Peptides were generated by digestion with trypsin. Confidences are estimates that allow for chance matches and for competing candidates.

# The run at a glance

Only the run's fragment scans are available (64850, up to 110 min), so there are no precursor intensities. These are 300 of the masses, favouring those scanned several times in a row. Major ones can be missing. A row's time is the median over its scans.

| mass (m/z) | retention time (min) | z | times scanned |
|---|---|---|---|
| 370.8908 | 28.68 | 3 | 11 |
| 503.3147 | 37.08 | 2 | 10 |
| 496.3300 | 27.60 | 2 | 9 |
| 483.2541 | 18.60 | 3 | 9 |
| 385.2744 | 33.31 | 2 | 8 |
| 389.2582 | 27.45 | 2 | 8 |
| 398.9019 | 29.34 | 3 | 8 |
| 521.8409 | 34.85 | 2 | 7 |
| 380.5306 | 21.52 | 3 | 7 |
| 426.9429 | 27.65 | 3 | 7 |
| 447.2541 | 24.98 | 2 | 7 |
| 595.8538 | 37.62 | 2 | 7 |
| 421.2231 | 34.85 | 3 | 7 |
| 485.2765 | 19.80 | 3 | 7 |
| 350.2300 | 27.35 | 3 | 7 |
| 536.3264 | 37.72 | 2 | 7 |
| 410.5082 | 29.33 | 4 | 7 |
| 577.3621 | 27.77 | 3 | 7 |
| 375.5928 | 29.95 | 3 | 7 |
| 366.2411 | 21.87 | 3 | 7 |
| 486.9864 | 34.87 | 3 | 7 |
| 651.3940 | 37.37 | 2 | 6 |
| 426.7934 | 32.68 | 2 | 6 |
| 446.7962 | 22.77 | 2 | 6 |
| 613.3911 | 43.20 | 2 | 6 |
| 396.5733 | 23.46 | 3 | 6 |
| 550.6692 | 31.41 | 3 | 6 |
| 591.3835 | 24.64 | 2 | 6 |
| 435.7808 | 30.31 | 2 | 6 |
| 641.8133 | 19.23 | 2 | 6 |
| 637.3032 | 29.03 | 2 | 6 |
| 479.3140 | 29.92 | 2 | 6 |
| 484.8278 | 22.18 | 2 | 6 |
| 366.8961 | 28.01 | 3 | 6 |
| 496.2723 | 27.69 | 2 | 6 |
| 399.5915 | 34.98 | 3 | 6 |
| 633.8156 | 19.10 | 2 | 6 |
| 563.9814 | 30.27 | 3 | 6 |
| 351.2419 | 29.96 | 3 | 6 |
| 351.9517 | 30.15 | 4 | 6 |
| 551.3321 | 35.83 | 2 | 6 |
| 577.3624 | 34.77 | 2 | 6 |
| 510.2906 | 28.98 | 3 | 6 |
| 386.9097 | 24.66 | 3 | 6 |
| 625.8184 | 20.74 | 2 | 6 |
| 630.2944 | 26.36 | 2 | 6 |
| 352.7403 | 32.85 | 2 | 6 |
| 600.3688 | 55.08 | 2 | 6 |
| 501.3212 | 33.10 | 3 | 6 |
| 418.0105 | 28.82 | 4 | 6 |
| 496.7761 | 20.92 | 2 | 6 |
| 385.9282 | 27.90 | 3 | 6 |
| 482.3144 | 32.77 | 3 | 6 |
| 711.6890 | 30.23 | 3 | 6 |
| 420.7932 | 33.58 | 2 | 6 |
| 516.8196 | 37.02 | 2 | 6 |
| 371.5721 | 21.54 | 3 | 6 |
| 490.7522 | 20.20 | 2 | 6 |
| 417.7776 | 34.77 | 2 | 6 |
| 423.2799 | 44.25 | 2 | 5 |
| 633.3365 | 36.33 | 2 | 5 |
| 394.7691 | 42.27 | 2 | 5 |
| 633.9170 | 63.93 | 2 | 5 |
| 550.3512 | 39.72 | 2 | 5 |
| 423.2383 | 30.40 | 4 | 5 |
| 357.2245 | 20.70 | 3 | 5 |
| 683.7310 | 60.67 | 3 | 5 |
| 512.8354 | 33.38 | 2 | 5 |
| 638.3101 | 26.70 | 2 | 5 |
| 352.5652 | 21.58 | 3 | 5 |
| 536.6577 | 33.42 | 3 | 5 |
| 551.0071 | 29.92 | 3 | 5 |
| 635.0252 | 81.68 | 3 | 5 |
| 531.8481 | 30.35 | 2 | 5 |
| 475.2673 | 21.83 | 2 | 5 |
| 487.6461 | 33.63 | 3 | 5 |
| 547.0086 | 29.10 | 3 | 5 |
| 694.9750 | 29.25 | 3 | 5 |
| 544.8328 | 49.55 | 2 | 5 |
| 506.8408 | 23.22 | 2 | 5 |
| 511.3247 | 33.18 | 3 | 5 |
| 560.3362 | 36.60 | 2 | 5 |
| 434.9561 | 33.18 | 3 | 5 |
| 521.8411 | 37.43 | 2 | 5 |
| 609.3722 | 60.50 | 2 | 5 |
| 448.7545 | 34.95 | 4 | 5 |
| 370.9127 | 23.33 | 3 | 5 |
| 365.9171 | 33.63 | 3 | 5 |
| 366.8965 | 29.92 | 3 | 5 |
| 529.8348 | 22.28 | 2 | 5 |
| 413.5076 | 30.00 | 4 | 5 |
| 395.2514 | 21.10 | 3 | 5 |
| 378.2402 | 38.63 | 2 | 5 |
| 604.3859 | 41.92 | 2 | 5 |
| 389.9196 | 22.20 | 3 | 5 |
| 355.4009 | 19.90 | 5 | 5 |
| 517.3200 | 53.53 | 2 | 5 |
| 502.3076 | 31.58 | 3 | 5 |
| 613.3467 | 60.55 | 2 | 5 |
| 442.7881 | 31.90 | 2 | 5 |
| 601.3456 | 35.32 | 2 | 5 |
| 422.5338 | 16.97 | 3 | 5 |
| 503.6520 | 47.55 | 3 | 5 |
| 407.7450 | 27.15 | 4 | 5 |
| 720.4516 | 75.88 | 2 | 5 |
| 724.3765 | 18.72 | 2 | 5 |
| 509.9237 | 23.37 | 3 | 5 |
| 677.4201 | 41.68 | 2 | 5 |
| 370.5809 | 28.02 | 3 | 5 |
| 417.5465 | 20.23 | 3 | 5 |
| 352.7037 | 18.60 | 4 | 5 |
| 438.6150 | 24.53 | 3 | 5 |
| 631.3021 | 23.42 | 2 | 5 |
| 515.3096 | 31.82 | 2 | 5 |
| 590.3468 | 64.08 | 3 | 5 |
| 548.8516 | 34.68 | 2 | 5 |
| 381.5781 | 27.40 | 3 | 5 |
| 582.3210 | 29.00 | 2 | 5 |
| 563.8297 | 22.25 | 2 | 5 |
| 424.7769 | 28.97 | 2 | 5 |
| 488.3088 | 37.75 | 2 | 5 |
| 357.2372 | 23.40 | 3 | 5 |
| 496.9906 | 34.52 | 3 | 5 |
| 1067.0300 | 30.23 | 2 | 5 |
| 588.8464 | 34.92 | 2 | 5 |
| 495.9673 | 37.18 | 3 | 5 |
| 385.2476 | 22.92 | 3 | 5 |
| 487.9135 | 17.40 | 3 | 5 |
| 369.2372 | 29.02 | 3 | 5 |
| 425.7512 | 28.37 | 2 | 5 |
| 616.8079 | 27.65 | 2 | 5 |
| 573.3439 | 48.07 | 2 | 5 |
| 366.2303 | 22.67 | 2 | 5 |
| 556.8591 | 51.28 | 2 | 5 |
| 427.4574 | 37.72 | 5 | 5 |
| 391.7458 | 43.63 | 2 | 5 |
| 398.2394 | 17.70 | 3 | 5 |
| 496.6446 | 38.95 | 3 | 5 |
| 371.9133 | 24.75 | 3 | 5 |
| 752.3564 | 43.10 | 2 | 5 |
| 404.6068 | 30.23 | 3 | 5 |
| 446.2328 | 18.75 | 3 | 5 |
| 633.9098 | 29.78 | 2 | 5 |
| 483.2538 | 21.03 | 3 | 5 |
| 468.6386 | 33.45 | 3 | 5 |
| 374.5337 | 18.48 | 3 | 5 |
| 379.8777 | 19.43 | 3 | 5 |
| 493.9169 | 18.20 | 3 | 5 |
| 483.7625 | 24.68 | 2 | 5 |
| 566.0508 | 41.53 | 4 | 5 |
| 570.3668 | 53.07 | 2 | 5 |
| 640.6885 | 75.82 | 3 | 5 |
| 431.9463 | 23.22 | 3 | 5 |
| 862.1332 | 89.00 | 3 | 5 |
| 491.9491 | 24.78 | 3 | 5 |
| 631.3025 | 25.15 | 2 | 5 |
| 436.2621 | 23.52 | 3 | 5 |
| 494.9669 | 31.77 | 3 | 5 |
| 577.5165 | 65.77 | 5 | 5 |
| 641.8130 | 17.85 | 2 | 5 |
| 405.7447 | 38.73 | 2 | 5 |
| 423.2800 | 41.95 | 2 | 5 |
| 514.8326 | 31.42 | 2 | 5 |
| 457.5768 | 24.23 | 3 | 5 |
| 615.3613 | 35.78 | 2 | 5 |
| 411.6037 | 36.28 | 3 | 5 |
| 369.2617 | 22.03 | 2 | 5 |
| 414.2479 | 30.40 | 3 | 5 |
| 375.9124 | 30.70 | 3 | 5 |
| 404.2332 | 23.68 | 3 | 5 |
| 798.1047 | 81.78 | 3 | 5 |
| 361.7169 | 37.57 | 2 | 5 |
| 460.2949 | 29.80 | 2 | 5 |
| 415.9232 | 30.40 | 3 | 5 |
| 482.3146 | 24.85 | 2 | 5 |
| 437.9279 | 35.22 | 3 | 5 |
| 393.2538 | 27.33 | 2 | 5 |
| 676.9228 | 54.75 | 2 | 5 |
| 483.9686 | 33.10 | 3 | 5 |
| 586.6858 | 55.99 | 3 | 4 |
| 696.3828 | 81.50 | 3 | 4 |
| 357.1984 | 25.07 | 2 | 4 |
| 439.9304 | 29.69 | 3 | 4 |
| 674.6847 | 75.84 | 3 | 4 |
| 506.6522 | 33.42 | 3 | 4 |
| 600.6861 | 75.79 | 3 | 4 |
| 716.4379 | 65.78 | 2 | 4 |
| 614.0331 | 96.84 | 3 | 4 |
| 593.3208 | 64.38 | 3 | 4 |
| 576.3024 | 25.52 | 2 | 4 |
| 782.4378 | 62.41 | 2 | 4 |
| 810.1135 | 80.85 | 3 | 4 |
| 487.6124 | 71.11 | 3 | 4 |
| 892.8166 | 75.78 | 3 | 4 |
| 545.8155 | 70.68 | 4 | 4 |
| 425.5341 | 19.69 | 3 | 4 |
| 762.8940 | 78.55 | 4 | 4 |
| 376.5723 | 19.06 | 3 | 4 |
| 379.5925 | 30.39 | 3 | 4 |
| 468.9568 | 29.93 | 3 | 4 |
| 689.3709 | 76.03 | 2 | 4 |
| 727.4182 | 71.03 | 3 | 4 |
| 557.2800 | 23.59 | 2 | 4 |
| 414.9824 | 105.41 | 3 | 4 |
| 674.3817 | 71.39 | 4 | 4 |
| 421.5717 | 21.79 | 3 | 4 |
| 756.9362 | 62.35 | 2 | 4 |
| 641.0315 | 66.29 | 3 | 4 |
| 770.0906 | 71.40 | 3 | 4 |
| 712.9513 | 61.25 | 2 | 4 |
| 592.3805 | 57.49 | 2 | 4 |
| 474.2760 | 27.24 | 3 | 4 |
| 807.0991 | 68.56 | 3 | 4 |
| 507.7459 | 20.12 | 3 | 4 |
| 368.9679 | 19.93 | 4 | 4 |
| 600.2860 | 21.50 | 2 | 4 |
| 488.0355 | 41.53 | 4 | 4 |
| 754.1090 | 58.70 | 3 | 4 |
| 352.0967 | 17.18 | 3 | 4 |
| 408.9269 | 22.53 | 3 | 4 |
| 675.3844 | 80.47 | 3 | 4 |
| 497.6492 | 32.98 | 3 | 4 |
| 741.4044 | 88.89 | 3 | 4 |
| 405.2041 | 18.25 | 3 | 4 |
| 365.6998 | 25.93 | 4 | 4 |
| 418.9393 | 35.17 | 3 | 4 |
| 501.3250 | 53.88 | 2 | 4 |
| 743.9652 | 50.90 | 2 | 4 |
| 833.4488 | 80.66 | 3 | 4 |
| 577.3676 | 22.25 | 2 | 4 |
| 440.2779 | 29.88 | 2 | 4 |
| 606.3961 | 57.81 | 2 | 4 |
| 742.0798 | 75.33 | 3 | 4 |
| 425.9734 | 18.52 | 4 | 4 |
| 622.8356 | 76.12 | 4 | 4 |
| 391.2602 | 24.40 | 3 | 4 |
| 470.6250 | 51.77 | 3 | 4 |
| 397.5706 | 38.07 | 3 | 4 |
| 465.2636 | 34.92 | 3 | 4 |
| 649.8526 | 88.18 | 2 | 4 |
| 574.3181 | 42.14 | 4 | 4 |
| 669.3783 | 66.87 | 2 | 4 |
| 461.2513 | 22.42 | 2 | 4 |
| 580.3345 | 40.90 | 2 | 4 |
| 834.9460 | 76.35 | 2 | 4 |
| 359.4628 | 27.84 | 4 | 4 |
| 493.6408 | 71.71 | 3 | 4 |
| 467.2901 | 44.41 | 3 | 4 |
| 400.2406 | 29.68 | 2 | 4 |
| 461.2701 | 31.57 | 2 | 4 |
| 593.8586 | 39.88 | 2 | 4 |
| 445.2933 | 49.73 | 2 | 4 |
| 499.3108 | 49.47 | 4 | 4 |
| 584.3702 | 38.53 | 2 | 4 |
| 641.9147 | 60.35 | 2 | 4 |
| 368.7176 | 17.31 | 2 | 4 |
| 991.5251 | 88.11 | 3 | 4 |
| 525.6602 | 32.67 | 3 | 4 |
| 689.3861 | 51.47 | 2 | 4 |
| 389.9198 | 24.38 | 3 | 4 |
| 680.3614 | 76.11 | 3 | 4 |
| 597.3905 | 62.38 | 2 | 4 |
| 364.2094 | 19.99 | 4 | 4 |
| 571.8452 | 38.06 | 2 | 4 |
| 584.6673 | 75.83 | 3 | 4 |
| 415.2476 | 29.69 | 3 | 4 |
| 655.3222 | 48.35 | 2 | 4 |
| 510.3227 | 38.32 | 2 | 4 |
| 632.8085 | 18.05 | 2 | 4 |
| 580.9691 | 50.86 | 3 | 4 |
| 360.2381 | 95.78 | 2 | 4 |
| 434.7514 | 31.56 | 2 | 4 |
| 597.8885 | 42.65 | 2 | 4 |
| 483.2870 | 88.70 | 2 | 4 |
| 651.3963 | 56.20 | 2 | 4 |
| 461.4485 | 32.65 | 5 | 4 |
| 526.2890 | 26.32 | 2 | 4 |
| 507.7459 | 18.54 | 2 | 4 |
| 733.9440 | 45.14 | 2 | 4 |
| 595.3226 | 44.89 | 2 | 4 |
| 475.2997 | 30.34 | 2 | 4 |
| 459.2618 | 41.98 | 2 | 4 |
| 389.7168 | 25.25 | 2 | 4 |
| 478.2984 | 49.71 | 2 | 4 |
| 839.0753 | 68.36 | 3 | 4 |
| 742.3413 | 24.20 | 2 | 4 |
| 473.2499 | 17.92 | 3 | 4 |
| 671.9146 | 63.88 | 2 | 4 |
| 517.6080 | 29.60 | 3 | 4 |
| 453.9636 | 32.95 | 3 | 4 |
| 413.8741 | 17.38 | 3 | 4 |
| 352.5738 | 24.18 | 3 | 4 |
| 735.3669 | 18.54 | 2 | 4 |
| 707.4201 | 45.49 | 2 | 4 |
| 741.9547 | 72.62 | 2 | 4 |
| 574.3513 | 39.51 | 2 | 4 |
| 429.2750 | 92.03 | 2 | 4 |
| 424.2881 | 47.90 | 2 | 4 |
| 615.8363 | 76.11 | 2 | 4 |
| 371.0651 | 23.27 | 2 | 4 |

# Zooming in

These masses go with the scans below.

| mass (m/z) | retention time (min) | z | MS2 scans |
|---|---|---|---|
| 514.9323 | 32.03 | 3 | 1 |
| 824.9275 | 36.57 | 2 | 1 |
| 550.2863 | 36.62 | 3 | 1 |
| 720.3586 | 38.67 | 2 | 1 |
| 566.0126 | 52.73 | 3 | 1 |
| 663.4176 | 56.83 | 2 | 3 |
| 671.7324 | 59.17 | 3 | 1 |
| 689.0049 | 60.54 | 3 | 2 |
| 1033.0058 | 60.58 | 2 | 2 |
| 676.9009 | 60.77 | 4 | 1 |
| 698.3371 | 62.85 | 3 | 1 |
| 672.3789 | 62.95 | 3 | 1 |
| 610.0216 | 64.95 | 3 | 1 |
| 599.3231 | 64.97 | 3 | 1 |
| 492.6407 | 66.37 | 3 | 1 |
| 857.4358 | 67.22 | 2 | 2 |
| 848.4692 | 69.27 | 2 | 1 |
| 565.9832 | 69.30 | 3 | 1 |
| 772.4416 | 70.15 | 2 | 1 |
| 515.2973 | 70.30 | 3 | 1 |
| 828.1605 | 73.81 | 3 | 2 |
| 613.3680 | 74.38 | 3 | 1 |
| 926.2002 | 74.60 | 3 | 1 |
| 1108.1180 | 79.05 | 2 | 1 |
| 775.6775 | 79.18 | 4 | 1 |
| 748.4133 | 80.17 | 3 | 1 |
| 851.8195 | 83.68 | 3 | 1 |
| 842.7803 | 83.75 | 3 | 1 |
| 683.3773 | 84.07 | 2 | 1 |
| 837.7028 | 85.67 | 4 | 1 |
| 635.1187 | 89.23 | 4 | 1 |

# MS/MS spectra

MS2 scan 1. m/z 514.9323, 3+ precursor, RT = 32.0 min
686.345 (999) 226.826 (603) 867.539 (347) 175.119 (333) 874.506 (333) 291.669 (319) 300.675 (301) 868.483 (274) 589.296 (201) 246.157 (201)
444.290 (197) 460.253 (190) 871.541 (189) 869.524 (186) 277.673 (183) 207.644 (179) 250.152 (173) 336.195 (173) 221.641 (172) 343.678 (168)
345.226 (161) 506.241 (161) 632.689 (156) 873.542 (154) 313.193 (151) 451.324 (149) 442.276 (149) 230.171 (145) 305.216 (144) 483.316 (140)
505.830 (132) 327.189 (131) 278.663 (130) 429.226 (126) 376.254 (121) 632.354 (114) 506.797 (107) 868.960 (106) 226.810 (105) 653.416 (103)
Proposed sequence: (tmtpro)-HGTAADPEDAVR - confident
Matched peaks: 175.119 y1+, 221.641 b1++, 250.152 b2++, 291.669 b3-H2O++, 300.675 b3++, 305.216 intact tag, 327.189 b4-H2O++, 336.195 b4++, 343.678 y6++, 345.226 y3+, 429.226 b6++, 442.276 b1+, 460.253 y4+, 589.296 y5+, 686.345 y6+

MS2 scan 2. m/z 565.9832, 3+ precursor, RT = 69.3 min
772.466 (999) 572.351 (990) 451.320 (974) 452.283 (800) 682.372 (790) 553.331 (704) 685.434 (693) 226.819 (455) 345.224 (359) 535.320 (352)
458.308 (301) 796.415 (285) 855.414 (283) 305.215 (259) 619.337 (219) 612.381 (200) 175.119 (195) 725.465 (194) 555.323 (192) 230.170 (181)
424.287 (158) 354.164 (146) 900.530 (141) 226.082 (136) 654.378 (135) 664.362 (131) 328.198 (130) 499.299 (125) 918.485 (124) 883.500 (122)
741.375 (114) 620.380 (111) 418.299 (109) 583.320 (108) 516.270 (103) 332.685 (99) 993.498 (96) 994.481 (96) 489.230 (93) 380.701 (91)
Proposed sequence: (tmtpro)-FTENQSINLGLR - confident
Matched peaks: 175.119 y1+, 305.215 intact tag, 328.198 y3-NH3+, 345.224 y3+, 424.287 a1+, 452.283 b1+, 458.308 y4+, 535.320 b2-H2O+, 553.331 b2+, 555.323 y5-NH3+, 572.351 y5+, 654.378 a3+, 664.362 b3-H2O+, 682.372 b3+, 685.434 y6+, 772.466 y7+, 796.415 b4+, 883.500 y8-NH3+, 900.530 y8+, 993.498 b6-H2O+, 994.481 b6-NH3+

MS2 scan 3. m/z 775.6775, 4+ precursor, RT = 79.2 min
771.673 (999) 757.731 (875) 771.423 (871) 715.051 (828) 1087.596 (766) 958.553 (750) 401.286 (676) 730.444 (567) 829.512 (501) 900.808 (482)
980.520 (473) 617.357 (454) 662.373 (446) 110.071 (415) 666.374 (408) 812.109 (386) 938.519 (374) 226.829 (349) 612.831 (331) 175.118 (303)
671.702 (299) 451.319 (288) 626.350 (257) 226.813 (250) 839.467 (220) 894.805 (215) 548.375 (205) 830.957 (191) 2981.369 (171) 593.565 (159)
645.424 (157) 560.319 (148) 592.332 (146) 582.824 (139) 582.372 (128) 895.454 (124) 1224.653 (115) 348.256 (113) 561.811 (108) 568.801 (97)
Proposed sequence: (tmtpro)-FVDRGERPFVLGPTHEEVITDLIR - confident
Matched peaks: 110.071 Imm-H, 175.118 y1+, 401.286 y3+, 582.824 b7++, 592.332 b13+++, 612.831 y10++, 617.357 y5+, 666.374 b3+, 671.702 b15+++, 730.444 y6+, 757.731 b17+++, 771.423 precursor-NH3++++, 771.673 precursor-NH3++++ isotope, 812.109 y21+++, 829.512 y7+, 830.957 b12-NH3++, 839.467 b12++, 938.519 b14++, 958.553 y8+, 1087.596 y9+, 1224.653 y10+

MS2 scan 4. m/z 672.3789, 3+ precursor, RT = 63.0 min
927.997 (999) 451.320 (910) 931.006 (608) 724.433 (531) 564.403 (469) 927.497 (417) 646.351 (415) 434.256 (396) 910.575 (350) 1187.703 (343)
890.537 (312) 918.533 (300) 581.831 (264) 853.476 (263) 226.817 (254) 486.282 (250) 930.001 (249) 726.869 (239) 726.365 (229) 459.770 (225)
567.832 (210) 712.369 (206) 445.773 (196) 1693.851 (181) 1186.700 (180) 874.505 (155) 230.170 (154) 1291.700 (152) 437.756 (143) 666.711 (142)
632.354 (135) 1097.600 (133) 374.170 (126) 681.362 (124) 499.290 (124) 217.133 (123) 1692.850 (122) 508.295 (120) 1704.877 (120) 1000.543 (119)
Proposed sequence: (tmtpro)-RAVEGTPFEC(cam)LK(tmtpro) - confident
Matched peaks: 374.170 int PFE, 451.320 y1+, 459.770 b6++, 499.290 b7-H2O++, 508.295 b7++, 564.403 y2+, 581.831 b8++, 646.351 b9++, 724.433 y3+, 726.365 b10++, 726.869 b10++ isotope, 853.476 y4+, 890.537 a6+, 918.533 b6+, 1000.543 y5+, 1097.600 y6+, 1291.700 b9+

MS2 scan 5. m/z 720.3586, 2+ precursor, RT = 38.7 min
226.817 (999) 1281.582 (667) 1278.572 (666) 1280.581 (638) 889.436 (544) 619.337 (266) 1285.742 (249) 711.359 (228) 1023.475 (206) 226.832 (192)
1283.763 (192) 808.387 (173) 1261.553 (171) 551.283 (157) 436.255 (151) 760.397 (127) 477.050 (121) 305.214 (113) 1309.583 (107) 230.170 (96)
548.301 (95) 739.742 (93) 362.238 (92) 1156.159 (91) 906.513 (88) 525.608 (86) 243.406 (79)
Proposed sequence: (tmtpro)-MDEQSQIER - confident
Matched peaks: 305.214 intact tag, 436.255 b1+, 551.283 b2+, 711.359 precursor-H2O++, 760.397 y6+, 808.387 b4+, 889.436 y7+, 1023.475 b6+

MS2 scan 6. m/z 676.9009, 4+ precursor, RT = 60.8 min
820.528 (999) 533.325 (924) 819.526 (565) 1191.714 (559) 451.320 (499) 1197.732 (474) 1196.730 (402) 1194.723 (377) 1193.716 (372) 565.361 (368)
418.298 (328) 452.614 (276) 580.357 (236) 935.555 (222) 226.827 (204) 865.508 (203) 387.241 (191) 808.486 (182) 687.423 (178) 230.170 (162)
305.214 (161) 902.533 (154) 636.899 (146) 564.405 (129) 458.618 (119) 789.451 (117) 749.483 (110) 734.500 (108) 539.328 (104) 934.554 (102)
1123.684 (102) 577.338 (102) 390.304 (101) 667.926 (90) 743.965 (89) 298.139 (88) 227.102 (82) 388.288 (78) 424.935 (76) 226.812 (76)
Proposed sequence: (tmtpro)-LK(tmtpro)GHDITIENPEAINK(tmtpro) - confident
Matched peaks: 298.139 int PEA, 305.214 intact tag, 387.241 b5+++, 390.304 a1+, 418.298 b1+, 424.935 b6+++, 451.320 y1+, 458.618 b7+++, 539.328 b9+++, 565.361 y2+, 577.338 b10+++, 580.357 b5++, 636.899 b6++, 687.423 b7++, 743.965 b8++, 749.483 y4+, 808.486 b9++, 865.508 b10++

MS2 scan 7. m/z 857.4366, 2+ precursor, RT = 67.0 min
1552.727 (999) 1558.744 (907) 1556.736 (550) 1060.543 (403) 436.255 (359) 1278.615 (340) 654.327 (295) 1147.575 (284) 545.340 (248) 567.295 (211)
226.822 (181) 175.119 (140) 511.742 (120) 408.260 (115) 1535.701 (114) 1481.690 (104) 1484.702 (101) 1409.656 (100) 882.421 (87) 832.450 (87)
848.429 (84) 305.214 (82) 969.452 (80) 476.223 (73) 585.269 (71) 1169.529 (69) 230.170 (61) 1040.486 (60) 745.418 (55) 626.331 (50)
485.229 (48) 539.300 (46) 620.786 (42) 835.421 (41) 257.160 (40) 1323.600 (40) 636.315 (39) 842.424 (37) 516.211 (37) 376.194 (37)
Proposed sequence: (tmtpro)-MMSPMSAEATVVR - confident
Matched peaks: 175.119 y1+, 257.160 y2-NH3+, 305.214 intact tag, 408.260 a1+, 436.255 b1+, 516.211 int PMSAE, 539.300 a2+, 545.340 y5+, 567.295 b2+, 626.331 a3+, 636.315 b3-H2O+, 654.327 b3+, 745.418 y7+, 832.450 y8+, 848.429 precursor-H2O++, 882.421 b5+, 969.452 b6+, 1040.486 b7+, 1060.543 y10+, 1147.575 y11+, 1169.529 b8+, 1278.615 y12+, 1323.600 b10-H2O+

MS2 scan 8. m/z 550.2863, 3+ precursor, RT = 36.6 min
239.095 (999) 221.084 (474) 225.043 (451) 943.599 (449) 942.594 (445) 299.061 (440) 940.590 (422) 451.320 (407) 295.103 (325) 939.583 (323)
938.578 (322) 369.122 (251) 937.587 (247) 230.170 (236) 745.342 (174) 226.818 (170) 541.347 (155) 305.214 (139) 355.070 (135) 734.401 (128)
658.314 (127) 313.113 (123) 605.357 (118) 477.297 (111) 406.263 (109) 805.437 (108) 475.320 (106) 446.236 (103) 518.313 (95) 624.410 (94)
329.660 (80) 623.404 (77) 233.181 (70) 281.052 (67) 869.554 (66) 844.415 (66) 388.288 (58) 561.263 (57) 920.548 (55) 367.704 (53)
Proposed sequence: (tmtpro)-TAQEAVSPDEAAR - probable
Matched peaks: 305.214 intact tag, 329.660 y6++, 406.263 b1+, 446.236 y4+, 477.297 b2+, 561.263 y5+, 605.357 b3+, 658.314 y6+, 734.401 b4+, 745.342 y7+, 805.437 b5+, 844.415 y8+

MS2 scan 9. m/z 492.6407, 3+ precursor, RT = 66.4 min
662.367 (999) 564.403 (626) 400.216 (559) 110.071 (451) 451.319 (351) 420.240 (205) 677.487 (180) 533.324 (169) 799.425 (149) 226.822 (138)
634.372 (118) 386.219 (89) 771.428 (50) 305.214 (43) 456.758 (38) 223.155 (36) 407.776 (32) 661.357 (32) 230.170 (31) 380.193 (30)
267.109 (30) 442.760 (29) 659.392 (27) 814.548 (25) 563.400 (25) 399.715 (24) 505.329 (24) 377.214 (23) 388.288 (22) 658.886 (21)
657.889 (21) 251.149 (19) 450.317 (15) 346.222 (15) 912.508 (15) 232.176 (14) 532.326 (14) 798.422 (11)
Proposed sequence: (tmtpro)-DLEHILK(tmtpro) - confident
Matched peaks: 110.071 Imm-H, 223.155 int HI-CO, 251.149 int HI, 267.109 int EH, 305.214 intact tag, 380.193 int LEH, 400.216 b4++, 407.776 y4++, 420.240 b1+, 451.319 y1+, 456.758 b5++, 505.329 a2+, 533.324 b2+, 564.403 y2+, 634.372 a3+, 662.367 b3+, 677.487 y3+, 771.428 a4+, 799.425 b4+, 814.548 y4+, 912.508 b5+

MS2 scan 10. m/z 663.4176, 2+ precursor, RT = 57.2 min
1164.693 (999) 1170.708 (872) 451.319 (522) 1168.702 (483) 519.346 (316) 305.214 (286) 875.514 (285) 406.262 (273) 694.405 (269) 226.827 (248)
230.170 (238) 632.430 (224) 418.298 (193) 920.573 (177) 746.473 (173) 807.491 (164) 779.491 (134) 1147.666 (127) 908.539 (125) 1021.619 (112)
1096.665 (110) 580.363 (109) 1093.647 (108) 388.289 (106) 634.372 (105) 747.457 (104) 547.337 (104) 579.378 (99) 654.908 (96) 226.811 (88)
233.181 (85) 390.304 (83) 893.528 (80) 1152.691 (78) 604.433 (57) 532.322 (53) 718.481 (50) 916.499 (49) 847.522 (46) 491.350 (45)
Proposed sequence: no reliable match

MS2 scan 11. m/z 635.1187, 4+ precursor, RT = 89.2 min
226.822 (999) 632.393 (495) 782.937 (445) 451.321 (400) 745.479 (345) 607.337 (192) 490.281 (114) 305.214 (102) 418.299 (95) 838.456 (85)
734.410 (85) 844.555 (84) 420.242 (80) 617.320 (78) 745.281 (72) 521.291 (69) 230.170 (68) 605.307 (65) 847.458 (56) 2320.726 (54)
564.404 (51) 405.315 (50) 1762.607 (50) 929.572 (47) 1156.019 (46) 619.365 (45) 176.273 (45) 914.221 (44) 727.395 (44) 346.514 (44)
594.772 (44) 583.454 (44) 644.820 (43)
Proposed sequence: (tmtpro)-LVDIVEPTEK(tmtpro)TVDALMR - confident
Matched peaks: 305.214 intact tag, 418.299 b1+, 490.281 y4+, 605.307 y5+, 619.365 y8++, 632.393 b3+, 734.410 y10++, 745.479 b4+, 782.937 y11++, 838.456 y12-H2O++, 847.458 y12++

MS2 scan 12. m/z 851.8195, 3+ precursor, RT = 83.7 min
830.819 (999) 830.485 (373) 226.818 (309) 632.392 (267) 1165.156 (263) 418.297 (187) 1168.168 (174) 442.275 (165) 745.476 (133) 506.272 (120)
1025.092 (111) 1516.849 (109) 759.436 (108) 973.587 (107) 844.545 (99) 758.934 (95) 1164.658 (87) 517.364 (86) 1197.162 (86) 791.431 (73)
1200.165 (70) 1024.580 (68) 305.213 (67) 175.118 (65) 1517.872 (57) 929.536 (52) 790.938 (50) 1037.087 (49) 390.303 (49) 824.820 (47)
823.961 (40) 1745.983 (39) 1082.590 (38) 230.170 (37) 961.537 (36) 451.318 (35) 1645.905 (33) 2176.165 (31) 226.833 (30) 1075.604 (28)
Against scan 11, this peptide measures about 15.99 Da heavier. The peaks in common include that scan's b1+, b3+ and b4+. Shifted by that mass, divided by the ion's charge: scan 11's y4+ to 506.272, y11++ to 790.938.
Proposed sequence: (tmtpro)-LVDIVEPTEK(tmtpro)TVDALM(ox)R - confident
Matched peaks: 175.118 y1+, 305.213 intact tag, 390.303 a1+, 418.297 b1+, 442.275 y4-CH4SO+, 506.272 y4+, 517.364 b2+, 632.392 b3+, 745.476 b4+, 758.934 y11-CH4SO++, 759.436 y11-CH4SO++ isotope, 790.938 y11++, 830.485 precursor-CH4SO+++, 830.819 precursor-CH4SO+++ isotope, 844.545 b5+, 929.536 y14-CH4SO++, 961.537 y14++, 973.587 b6+, 1024.580 b13++, 1645.905 y12-CH4SO+

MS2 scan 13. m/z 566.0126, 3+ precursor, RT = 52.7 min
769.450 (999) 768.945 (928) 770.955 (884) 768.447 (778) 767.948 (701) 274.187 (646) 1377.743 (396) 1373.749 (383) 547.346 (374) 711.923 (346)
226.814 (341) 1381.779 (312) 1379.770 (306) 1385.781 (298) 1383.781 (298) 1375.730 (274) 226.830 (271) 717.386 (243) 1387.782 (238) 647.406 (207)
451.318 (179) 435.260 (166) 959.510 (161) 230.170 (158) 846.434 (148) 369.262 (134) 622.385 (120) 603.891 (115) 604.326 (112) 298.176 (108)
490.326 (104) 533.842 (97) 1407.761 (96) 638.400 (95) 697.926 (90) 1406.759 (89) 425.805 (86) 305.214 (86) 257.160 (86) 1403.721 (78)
Proposed sequence: (tmtpro)-K(tmtpro)IENLSEVR - confident
Matched peaks: 257.160 y2-NH3+, 274.187 y2+, 305.214 intact tag, 369.262 b1++, 425.805 b2++, 490.326 b3++, 547.346 b4++, 603.891 b5++, 638.400 b6-H2O++, 647.406 b6++, 711.923 b7++, 717.386 y6+, 846.434 y7+, 959.510 y8+

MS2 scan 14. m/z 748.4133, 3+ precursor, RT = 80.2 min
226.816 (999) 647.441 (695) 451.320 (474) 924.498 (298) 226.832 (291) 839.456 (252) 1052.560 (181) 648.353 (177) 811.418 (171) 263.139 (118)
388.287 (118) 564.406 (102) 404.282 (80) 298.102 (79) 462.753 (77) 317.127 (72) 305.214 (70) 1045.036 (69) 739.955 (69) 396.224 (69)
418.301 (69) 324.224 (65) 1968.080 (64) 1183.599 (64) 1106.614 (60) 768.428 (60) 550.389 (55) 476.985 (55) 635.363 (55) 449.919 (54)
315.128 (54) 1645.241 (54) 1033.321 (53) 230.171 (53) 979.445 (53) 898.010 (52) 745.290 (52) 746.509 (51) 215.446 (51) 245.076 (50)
Proposed sequence: (tmtpro)-VT(fo)DYLQMGQEVPVK(tmtpro) - probable
Matched peaks: 245.076 int T(fo)D, 305.214 intact tag, 315.128 int GQE, 317.127 int QMG, 324.224 y3++, 404.282 b1+, 451.320 y1+, 550.389 y2+, 647.441 y3+, 648.353 b3+, 746.509 y4+, 811.418 b4+, 924.498 b5+, 1052.560 b6+, 1183.599 b7+

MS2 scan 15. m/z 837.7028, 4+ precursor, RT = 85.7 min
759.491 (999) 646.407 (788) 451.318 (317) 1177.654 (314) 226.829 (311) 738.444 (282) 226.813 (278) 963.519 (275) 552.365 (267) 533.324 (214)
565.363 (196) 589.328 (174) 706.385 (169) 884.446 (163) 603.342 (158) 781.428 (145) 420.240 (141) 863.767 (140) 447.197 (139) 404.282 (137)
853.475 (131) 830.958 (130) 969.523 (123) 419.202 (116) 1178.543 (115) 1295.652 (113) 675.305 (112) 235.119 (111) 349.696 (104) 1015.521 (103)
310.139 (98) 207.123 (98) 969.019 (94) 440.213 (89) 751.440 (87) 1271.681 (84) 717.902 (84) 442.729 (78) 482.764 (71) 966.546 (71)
Proposed sequence: (tmtpro)-DLLIPPDHIDQVFEPHPNLDWTK(tmtpro) - confident
Matched peaks: 207.123 int PH-CO, 235.119 int PH, 310.139 int PPD, 420.240 b1+, 440.213 int PNLD, 447.197 int PPDH, 451.318 y1+, 533.324 b2+, 552.365 y2+, 589.328 y7++, 603.342 b8++, 646.407 b3+, 675.305 int PPDHID, 706.385 y9++, 738.444 y3+, 759.491 b4+, 781.428 b11++, 830.958 b12++, 853.475 y4+, 863.767 y19+++, 966.546 y5+, 969.019 b14++, 969.523 b14++ isotope, 1015.521 y14++, 1177.654 y7+

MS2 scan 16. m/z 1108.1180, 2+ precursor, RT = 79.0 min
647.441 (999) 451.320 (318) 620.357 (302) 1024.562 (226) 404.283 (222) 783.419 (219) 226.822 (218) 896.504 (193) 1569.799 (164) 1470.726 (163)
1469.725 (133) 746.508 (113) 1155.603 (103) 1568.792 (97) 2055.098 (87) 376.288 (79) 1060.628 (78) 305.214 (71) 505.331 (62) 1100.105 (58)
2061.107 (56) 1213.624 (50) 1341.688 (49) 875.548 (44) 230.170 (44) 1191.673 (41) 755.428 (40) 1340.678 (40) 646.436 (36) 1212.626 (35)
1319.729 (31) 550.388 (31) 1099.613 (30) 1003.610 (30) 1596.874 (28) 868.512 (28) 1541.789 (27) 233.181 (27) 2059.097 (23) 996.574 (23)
Relative to scan 14, this peptide measures about 28.00 Da lighter. Recurring here: scan 14's b1+, y1+, y2+, y3+ and y4+. Shifted by that mass: scan 14's b3+ to 620.357, b4+ to 783.419, b5+ to 896.504, b6+ to 1024.562, b7+ to 1155.603.
Proposed sequence: (tmtpro)-VTDYLQMGQEVPVK(tmtpro) - confident
Matched peaks: 305.214 intact tag, 376.288 a1+, 404.283 b1+, 451.320 y1+, 505.331 b2+, 550.388 y2+, 620.357 b3+, 647.441 y3+, 746.508 y4+, 755.428 a4+, 783.419 b4+, 868.512 a5+, 875.548 y5+, 896.504 b5+, 996.574 a6+, 1003.610 y6+, 1024.562 b6+, 1060.628 y7+, 1099.613 precursor-NH3++, 1100.105 precursor-NH3++ isotope, 1155.603 b7+, 1191.673 y8+, 1212.626 b8+, 1213.624 b8+ isotope, 1319.729 y9+, 1340.678 b9+, 1341.688 b9+ isotope, 1469.725 b10+, 1470.726 b10+ isotope, 1568.792 b11+, 1569.799 b11+ isotope

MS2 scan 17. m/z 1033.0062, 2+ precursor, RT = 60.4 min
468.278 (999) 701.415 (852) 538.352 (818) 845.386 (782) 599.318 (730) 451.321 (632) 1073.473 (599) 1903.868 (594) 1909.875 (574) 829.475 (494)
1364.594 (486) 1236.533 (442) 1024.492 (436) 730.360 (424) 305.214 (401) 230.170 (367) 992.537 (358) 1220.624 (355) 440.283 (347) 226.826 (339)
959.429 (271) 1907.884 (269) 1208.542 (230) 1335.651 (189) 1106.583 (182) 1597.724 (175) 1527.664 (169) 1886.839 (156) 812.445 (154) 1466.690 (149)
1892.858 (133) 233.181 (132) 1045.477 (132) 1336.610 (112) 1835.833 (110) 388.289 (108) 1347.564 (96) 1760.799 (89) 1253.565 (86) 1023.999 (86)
Proposed sequence: (tmtpro)-YMMDNNYQYSK(tmtpro) - confident
Matched peaks: 305.214 intact tag, 440.283 a1+, 451.321 y1+, 468.278 b1+, 538.352 y2+, 599.318 b2+, 701.415 y3+, 730.360 b3+, 812.445 y4-NH3+, 829.475 y4+, 845.386 b4+, 959.429 b5+, 992.537 y5+, 1023.999 precursor-H2O++, 1024.492 precursor-NH3++, 1045.477 a6+, 1073.473 b6+, 1106.583 y6+, 1208.542 a7+, 1220.624 y7+, 1236.533 b7+, 1335.651 y8+, 1347.564 b8-NH3+, 1364.594 b8+, 1466.690 y9+, 1527.664 b9+, 1597.724 y10+

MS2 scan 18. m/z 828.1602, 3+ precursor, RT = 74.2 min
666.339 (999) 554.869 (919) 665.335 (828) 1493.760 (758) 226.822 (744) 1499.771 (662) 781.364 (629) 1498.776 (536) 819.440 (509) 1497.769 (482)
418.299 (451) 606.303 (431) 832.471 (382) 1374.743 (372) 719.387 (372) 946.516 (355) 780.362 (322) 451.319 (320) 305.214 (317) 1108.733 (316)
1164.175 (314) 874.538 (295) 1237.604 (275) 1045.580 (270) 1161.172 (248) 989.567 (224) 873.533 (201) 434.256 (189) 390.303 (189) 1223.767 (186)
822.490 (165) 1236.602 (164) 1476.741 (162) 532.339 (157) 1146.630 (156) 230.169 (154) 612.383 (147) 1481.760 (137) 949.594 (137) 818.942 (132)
Proposed sequence: (tmtpro)-EGDLLNVTLDGPAK(tmtpro)K(tmtpro) - confident
Matched peaks: 305.214 intact tag, 434.256 b1+, 451.319 y1+, 554.869 y5++, 606.303 b3+, 612.383 y6++, 719.387 b4+, 822.490 precursor-NH3+++, 832.471 b5+, 873.533 y11-H2O++, 946.516 b6+, 1045.580 b7+, 1108.733 y5+, 1146.630 b8+, 1223.767 y6+, 1374.743 b10+

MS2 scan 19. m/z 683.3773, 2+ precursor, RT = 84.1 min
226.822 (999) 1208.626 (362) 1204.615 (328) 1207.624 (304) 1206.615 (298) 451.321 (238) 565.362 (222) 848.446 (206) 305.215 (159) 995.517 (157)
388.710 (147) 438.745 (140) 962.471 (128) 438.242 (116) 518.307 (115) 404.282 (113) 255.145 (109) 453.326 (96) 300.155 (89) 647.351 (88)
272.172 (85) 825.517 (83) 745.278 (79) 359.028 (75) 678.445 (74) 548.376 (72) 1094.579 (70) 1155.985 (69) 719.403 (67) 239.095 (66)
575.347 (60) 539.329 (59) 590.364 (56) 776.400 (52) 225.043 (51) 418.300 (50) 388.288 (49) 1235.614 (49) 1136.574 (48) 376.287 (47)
Proposed sequence: (tmtpro)-VWEEFVPR - confident
Matched peaks: 255.145 y2-NH3+, 272.172 y2+, 305.215 intact tag, 376.287 a1+, 404.282 b1+, 518.307 y4+, 590.364 b2+, 647.351 y5+, 719.403 b3+, 776.400 y6+, 848.446 b4+, 962.471 y7+, 995.517 b5+, 1094.579 b6+

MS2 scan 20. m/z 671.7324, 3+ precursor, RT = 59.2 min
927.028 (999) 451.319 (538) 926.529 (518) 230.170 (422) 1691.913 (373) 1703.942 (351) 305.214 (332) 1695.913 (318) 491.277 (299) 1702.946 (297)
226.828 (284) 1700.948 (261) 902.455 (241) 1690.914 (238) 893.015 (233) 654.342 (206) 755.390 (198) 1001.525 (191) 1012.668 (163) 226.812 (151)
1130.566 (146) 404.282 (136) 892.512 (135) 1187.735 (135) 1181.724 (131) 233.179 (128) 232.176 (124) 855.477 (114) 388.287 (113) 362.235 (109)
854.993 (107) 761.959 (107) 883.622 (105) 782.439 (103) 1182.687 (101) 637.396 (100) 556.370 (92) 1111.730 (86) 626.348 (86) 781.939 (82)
Proposed sequence: (tmtpro)-GEYTFVEK(tmtpro)K(tmtpro) - confident
Matched peaks: 305.214 intact tag, 362.235 b1+, 451.319 y1+, 491.277 b2+, 556.370 y4++, 626.348 a3+, 654.342 b3+, 755.390 b4+, 761.959 y7++, 781.939 b8++, 782.439 b8++ isotope, 883.622 y2+, 902.455 b5+, 1001.525 b6+, 1012.668 y3+, 1111.730 y4+, 1130.566 b7+

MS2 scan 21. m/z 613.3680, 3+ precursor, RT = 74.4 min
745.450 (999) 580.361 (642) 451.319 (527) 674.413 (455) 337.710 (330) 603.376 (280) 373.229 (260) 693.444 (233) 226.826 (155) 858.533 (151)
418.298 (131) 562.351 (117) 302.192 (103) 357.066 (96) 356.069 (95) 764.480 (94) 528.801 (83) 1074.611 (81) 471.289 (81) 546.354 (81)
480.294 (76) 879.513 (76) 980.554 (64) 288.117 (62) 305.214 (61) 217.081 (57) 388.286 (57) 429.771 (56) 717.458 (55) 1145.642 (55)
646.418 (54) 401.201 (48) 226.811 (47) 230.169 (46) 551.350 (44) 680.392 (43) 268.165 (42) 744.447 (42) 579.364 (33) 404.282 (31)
Proposed sequence: (tmtpro)-LQGAALTDALEK(tmtpro) - confident
Matched peaks: 217.081 int TD, 288.117 int TDA, 305.214 intact tag, 401.201 int ALTD, 418.298 b1+, 451.319 y1+, 546.354 b2+, 562.351 y2-H2O+, 580.361 y2+, 603.376 b3+, 646.418 a4+, 674.413 b4+, 693.444 y3+, 717.458 a5+, 745.450 b5+, 764.480 y4+, 858.533 b6+, 879.513 y5+, 980.554 y6+, 1074.611 b8+, 1145.642 b9+

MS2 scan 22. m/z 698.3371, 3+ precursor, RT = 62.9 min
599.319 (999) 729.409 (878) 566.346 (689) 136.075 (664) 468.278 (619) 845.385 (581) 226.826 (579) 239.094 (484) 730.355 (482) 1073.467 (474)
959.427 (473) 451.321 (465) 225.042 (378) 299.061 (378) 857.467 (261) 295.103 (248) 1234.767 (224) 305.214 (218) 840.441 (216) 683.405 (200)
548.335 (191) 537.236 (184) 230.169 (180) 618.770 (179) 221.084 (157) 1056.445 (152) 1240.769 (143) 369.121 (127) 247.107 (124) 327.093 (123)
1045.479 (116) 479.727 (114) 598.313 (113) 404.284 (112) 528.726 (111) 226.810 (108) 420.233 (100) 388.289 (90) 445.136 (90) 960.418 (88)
Relative to scan 17, this peptide measures about 27.99 Da heavier. Shared peaks include scan 17's b1+, b2+, b3+, b4+, b5+, b6+ and y1+. Shifted by that mass: that scan's y2+ to 566.346, y3+ to 729.409, y4+ to 857.467.
Proposed sequence: (tmtpro)-YMMDNNYQYS(fo)K(tmtpro) - probable
Matched peaks: 136.075 Imm-Y, 305.214 intact tag, 420.233 y4-H2O++, 451.321 y1+, 468.278 b1+, 548.335 y2-H2O+, 566.346 y2+, 599.319 b2+, 729.409 y3+, 730.355 b3+, 840.441 y4-NH3+, 845.385 b4+, 857.467 y4+, 959.427 b5+, 1045.479 a6+, 1056.445 b6-NH3+, 1073.467 b6+

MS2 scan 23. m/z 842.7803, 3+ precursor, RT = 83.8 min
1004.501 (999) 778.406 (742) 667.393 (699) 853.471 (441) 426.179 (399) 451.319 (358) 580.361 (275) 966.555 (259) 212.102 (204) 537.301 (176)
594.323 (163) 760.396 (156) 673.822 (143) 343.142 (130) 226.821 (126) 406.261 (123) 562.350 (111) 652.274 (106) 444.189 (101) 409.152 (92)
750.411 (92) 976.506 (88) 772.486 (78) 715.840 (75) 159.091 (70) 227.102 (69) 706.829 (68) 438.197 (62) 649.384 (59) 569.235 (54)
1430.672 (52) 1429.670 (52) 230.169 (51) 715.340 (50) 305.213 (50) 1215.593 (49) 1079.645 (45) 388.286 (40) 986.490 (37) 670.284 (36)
Proposed sequence: (tmtpro)-TMGPSPEPNMTILWSEK(tmtpro) - confident
Matched peaks: 159.091 Imm-W, 212.102 int PN, 227.102 int PE, 305.213 intact tag, 343.142 int PNM, 406.261 b1+, 438.197 int PEPN, 444.189 int PNMT, 451.319 y1+, 537.301 b2+, 562.350 y2-H2O+, 569.235 int PEPNM, 580.361 y2+, 594.323 b3+, 649.384 y3-H2O+, 667.393 y3+, 670.284 int PEPNMT, 750.411 a5+, 760.396 b5-H2O+, 778.406 b5+, 853.471 y4+, 966.555 y5+, 976.506 a7+, 986.490 b7-H2O+, 1004.501 b7+, 1079.645 y6+, 1215.593 b9+, 1429.670 b11-H2O+, 1430.672 b11-H2O+ isotope

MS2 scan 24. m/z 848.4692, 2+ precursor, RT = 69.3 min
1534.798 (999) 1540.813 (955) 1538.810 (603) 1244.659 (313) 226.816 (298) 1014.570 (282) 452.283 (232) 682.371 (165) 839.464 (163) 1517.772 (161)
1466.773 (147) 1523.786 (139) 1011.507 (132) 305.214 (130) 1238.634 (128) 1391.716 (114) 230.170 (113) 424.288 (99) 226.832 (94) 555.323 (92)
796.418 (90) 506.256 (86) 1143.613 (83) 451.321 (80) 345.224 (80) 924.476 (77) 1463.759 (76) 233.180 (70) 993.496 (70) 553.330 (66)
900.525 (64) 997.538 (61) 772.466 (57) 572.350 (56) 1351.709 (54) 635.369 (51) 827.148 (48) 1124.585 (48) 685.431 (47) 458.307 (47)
Same neutral mass as scan 2, in a different charge state and at about the same time. Recurring here: scan 2's b3+, b4+, y3+, y4+, y5+, y6+, y7+ and y8+.
Proposed sequence: (tmtpro)-FTENQSINLGLR - confident
Matched peaks: 305.214 intact tag, 345.224 y3+, 424.288 a1+, 452.283 b1+, 458.307 y4+, 553.330 b2+, 555.323 y5-NH3+, 572.350 y5+, 682.371 b3+, 685.431 y6+, 772.466 y7+, 796.418 b4+, 839.464 precursor-H2O++, 900.525 y8+, 924.476 b5+, 993.496 b6-H2O+, 997.538 y9-NH3+, 1011.507 b6+, 1014.570 y9+, 1124.585 b7+, 1143.613 y10+, 1238.634 b8+, 1244.659 y11+, 1351.709 b9+, 1391.716 b10-NH3+

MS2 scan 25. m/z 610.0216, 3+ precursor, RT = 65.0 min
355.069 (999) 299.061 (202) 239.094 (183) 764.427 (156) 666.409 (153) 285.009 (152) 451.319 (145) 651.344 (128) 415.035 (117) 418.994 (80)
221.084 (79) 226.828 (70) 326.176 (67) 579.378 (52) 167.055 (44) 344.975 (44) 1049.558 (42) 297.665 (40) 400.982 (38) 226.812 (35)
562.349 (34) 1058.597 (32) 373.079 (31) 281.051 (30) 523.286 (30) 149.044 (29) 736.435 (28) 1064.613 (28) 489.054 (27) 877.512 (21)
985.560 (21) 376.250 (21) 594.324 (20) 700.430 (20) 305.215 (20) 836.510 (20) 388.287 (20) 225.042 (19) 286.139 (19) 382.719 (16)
Proposed sequence: (tmtpro)-AM(ox)AGLIDGISQK(tmtpro) - confident
Matched peaks: 286.139 int IDG, 305.215 intact tag, 376.250 b1+, 451.319 y1+, 523.286 b2+, 562.349 y2-NH3+, 579.378 y2+, 594.324 b3+, 651.344 b4+, 666.409 y3+, 700.430 b5-CH4SO+, 736.435 a5+, 764.427 b5+, 836.510 y5+, 877.512 b6+, 985.560 b8-CH4SO+, 1049.558 b8+

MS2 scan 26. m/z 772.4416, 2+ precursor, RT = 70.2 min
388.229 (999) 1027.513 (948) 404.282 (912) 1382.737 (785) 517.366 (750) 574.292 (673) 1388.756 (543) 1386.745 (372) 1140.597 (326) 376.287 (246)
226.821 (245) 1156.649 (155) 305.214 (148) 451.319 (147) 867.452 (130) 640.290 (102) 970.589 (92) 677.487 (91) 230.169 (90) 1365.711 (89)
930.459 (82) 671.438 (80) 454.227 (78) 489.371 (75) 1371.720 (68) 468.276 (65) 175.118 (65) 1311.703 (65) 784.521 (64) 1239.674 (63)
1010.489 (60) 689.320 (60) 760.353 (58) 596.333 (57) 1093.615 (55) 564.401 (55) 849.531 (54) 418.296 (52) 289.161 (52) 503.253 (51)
Proposed sequence: (tmtpro)-VIPGLADADVGGR - confident
Matched peaks: 175.118 y1+, 289.161 y3+, 305.214 intact tag, 376.287 a1+, 388.229 y4+, 404.282 b1+, 454.227 int PGLAD, 489.371 a2+, 503.253 y5+, 517.366 b2+, 574.292 y6+, 671.438 b4+, 689.320 y7+, 760.353 y8+, 784.521 b5+, 930.459 y10+, 970.589 b7+, 1010.489 y11-NH3+, 1027.513 y11+, 1140.597 y12+, 1156.649 b9+
Another precursor seems to contribute: (tmtpro)-YAGVGDIIK(tmtpro), 2+, precursor 772.47. Ions: 451.319 y1+, 564.401 y2+, 596.333 b3+, 677.487 y3+, 849.531 y5+, 867.452 b6+, 1093.615 b8+

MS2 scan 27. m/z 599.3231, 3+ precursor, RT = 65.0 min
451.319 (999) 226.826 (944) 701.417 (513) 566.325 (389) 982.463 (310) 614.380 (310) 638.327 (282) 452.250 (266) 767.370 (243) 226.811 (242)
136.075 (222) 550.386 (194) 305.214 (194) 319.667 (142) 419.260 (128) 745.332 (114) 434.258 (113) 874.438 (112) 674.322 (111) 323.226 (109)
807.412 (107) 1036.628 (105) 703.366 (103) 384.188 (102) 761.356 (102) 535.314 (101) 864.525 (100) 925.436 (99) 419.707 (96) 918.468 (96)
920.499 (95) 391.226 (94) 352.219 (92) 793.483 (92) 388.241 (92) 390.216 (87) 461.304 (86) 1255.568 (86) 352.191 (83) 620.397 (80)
Proposed sequence: (tmtpro)-M(ox)WEASGLSYK(tmtpro) - confident
Matched peaks: 136.075 Imm-Y, 305.214 intact tag, 451.319 y1+, 452.250 b1+, 614.380 y2+, 638.327 b2+, 701.417 y3+, 767.370 b3+, 918.468 b6-CH4SO+, 925.436 b5+, 982.463 b6+

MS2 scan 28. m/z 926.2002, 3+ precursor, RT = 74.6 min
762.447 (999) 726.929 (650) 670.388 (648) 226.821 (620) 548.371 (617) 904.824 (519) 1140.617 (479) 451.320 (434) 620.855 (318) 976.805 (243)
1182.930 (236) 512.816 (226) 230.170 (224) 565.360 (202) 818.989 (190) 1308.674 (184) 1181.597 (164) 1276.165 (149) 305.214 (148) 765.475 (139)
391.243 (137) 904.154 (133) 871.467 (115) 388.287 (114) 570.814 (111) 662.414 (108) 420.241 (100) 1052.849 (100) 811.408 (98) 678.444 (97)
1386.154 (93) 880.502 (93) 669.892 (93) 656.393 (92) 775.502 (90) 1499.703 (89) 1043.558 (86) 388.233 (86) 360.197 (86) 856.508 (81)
Proposed sequence: (tmtpro)-ATK(tmtpro)DSEVIALPYDSLNK(tmtpro) - confident
Matched peaks: 305.214 intact tag, 451.320 y1+, 512.816 b4++, 565.360 y2+, 570.814 y7++, 620.855 b6++, 670.388 b7++, 678.444 y3+, 726.929 b8++, 762.447 b9++, 765.475 y4+, 818.989 b10++, 880.502 y5+, 1043.558 y6+, 1140.617 y7+

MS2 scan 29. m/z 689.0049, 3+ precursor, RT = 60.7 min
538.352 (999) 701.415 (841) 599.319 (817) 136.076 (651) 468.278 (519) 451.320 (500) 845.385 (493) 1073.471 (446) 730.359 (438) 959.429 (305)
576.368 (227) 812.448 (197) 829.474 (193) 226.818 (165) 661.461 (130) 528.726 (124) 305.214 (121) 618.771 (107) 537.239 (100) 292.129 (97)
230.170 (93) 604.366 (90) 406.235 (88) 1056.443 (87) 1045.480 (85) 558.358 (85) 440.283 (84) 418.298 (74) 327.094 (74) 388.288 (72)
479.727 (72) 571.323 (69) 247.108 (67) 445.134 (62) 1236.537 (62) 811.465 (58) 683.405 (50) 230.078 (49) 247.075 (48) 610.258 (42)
The same neutral mass as scan 17, in a different charge state and at about the same time. The peaks in common include that scan's b4+, b5+, b6+, b7+, y1+, y2+, y3+ and y4+.
Proposed sequence: (tmtpro)-YMMDNNYQYSK(tmtpro) - confident
Matched peaks: 136.076 Imm-Y, 230.078 int DN, 247.075 int MD, 292.129 int YQ, 305.214 intact tag, 406.235 y4-H2O++, 440.283 a1+, 451.320 y1+, 468.278 b1+, 538.352 y2+, 571.323 a2+, 599.319 b2+, 683.405 y3-H2O+, 701.415 y3+, 730.359 b3+, 811.465 y4-H2O+, 812.448 y4-NH3+, 829.474 y4+, 845.385 b4+, 959.429 b5+, 1045.480 a6+, 1056.443 b6-NH3+, 1073.471 b6+, 1236.537 b7+

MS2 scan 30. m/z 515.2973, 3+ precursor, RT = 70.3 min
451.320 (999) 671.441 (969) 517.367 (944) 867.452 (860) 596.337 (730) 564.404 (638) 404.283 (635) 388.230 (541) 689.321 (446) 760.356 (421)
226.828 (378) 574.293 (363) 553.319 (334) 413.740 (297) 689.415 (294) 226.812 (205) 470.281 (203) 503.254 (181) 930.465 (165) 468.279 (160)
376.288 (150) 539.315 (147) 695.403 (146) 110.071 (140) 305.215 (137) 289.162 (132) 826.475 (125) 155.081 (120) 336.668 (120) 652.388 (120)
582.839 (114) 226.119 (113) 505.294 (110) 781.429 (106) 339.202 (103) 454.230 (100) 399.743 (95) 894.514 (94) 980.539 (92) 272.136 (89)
Same neutral mass as scan 26, in a different charge state and at about the same time. Shared peaks include scan 26's b4+, y3+, y4+, y5+, y6+, y7+, y8+ and y10+.
Proposed sequence: (tmtpro)-VIPGLADADVGGR - confident
Matched peaks: 155.081 int PG, 272.136 y3-NH3+, 289.162 y3+, 305.215 intact tag, 339.202 int PGLA, 376.288 a1+, 388.230 y4+, 404.283 b1+, 454.230 int PGLAD, 503.254 y5+, 517.367 b2+, 574.293 y6+, 671.441 b4+, 689.321 y7+, 760.356 y8+, 930.465 y10+
Another precursor seems to contribute: (tmtpro)-AELAHLPQLEVGAHLR, 4+, precursor 515.30. Ions: 505.294 b2+, 553.319 y5+, 652.388 y6+, 689.415 b4+, 781.429 y7+, 826.475 b5+, 894.514 y8+

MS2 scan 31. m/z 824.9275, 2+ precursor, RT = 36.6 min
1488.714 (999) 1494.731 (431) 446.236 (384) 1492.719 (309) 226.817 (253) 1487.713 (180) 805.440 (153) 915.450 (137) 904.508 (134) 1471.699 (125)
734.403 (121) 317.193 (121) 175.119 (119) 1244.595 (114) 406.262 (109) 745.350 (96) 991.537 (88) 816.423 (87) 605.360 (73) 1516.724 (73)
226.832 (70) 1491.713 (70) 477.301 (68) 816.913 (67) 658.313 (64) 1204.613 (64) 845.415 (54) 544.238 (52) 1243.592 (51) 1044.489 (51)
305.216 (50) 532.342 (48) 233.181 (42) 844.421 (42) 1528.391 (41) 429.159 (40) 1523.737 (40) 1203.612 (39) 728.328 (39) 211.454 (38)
Same neutral mass as scan 8, at another charge and at about the same time. Recurring here: that scan's b2+, b3+, b4+, b5+, y4+, y6+, y7+ and y8+.
Proposed sequence: (tmtpro)-TAQEAVSPDEAAR - confident
Matched peaks: 175.119 y1+, 305.216 intact tag, 317.193 y3+, 406.262 b1+, 429.159 int SPDE, 446.236 y4+, 477.301 b2+, 544.238 y5-NH3+, 605.360 b3+, 658.313 y6+, 728.328 y7-NH3+, 734.403 b4+, 745.350 y7+, 805.440 b5+, 816.423 precursor-NH3++, 844.421 y8+, 904.508 b6+, 915.450 y9+, 991.537 b7+, 1044.489 y10+, 1203.612 b9+, 1243.592 y12+

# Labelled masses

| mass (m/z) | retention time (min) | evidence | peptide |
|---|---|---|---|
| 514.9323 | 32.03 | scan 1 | (tmtpro)-HGTAADPEDAVR |
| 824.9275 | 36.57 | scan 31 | (tmtpro)-TAQEAVSPDEAAR |
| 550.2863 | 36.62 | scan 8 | (tmtpro)-TAQEAVSPDEAAR |
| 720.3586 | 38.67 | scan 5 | (tmtpro)-MDEQSQIER |
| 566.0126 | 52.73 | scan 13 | (tmtpro)-K(tmtpro)IENLSEVR |
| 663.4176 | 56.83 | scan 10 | unknown |
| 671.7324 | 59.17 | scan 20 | (tmtpro)-GEYTFVEK(tmtpro)K(tmtpro) |
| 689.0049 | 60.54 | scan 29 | (tmtpro)-YMMDNNYQYSK(tmtpro) |
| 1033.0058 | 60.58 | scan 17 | (tmtpro)-YMMDNNYQYSK(tmtpro) |
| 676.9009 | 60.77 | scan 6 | (tmtpro)-LK(tmtpro)GHDITIENPEAINK(tmtpro) |
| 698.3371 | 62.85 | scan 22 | (tmtpro)-YMMDNNYQYS(fo)K(tmtpro) |
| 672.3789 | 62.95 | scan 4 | (tmtpro)-RAVEGTPFEC(cam)LK(tmtpro) |
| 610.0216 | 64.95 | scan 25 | (tmtpro)-AM(ox)AGLIDGISQK(tmtpro) |
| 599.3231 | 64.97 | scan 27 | (tmtpro)-M(ox)WEASGLSYK(tmtpro) |
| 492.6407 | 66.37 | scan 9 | (tmtpro)-DLEHILK(tmtpro) |
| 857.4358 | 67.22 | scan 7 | (tmtpro)-MMSPMSAEATVVR |
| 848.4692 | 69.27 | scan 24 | (tmtpro)-FTENQSINLGLR |
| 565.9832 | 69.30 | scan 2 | (tmtpro)-FTENQSINLGLR |
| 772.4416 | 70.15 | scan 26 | (tmtpro)-VIPGLADADVGGR |
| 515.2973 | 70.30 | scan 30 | (tmtpro)-VIPGLADADVGGR |
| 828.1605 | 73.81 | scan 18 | (tmtpro)-EGDLLNVTLDGPAK(tmtpro)K(tmtpro) |
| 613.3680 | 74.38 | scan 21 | (tmtpro)-LQGAALTDALEK(tmtpro) |
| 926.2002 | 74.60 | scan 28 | (tmtpro)-ATK(tmtpro)DSEVIALPYDSLNK(tmtpro) |
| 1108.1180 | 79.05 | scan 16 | (tmtpro)-VTDYLQMGQEVPVK(tmtpro) |
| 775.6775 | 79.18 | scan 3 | (tmtpro)-FVDRGERPFVLGPTHEEVITDLIR |
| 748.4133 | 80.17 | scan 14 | (tmtpro)-VT(fo)DYLQMGQEVPVK(tmtpro) |
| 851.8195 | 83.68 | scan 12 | (tmtpro)-LVDIVEPTEK(tmtpro)TVDALM(ox)R |
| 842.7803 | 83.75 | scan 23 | (tmtpro)-TMGPSPEPNMTILWSEK(tmtpro) |
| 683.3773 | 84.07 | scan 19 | (tmtpro)-VWEEFVPR |
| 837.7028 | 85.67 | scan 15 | (tmtpro)-DLLIPPDHIDQVFEPHPNLDWTK(tmtpro) |
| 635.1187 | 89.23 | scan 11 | (tmtpro)-LVDIVEPTEK(tmtpro)TVDALMR |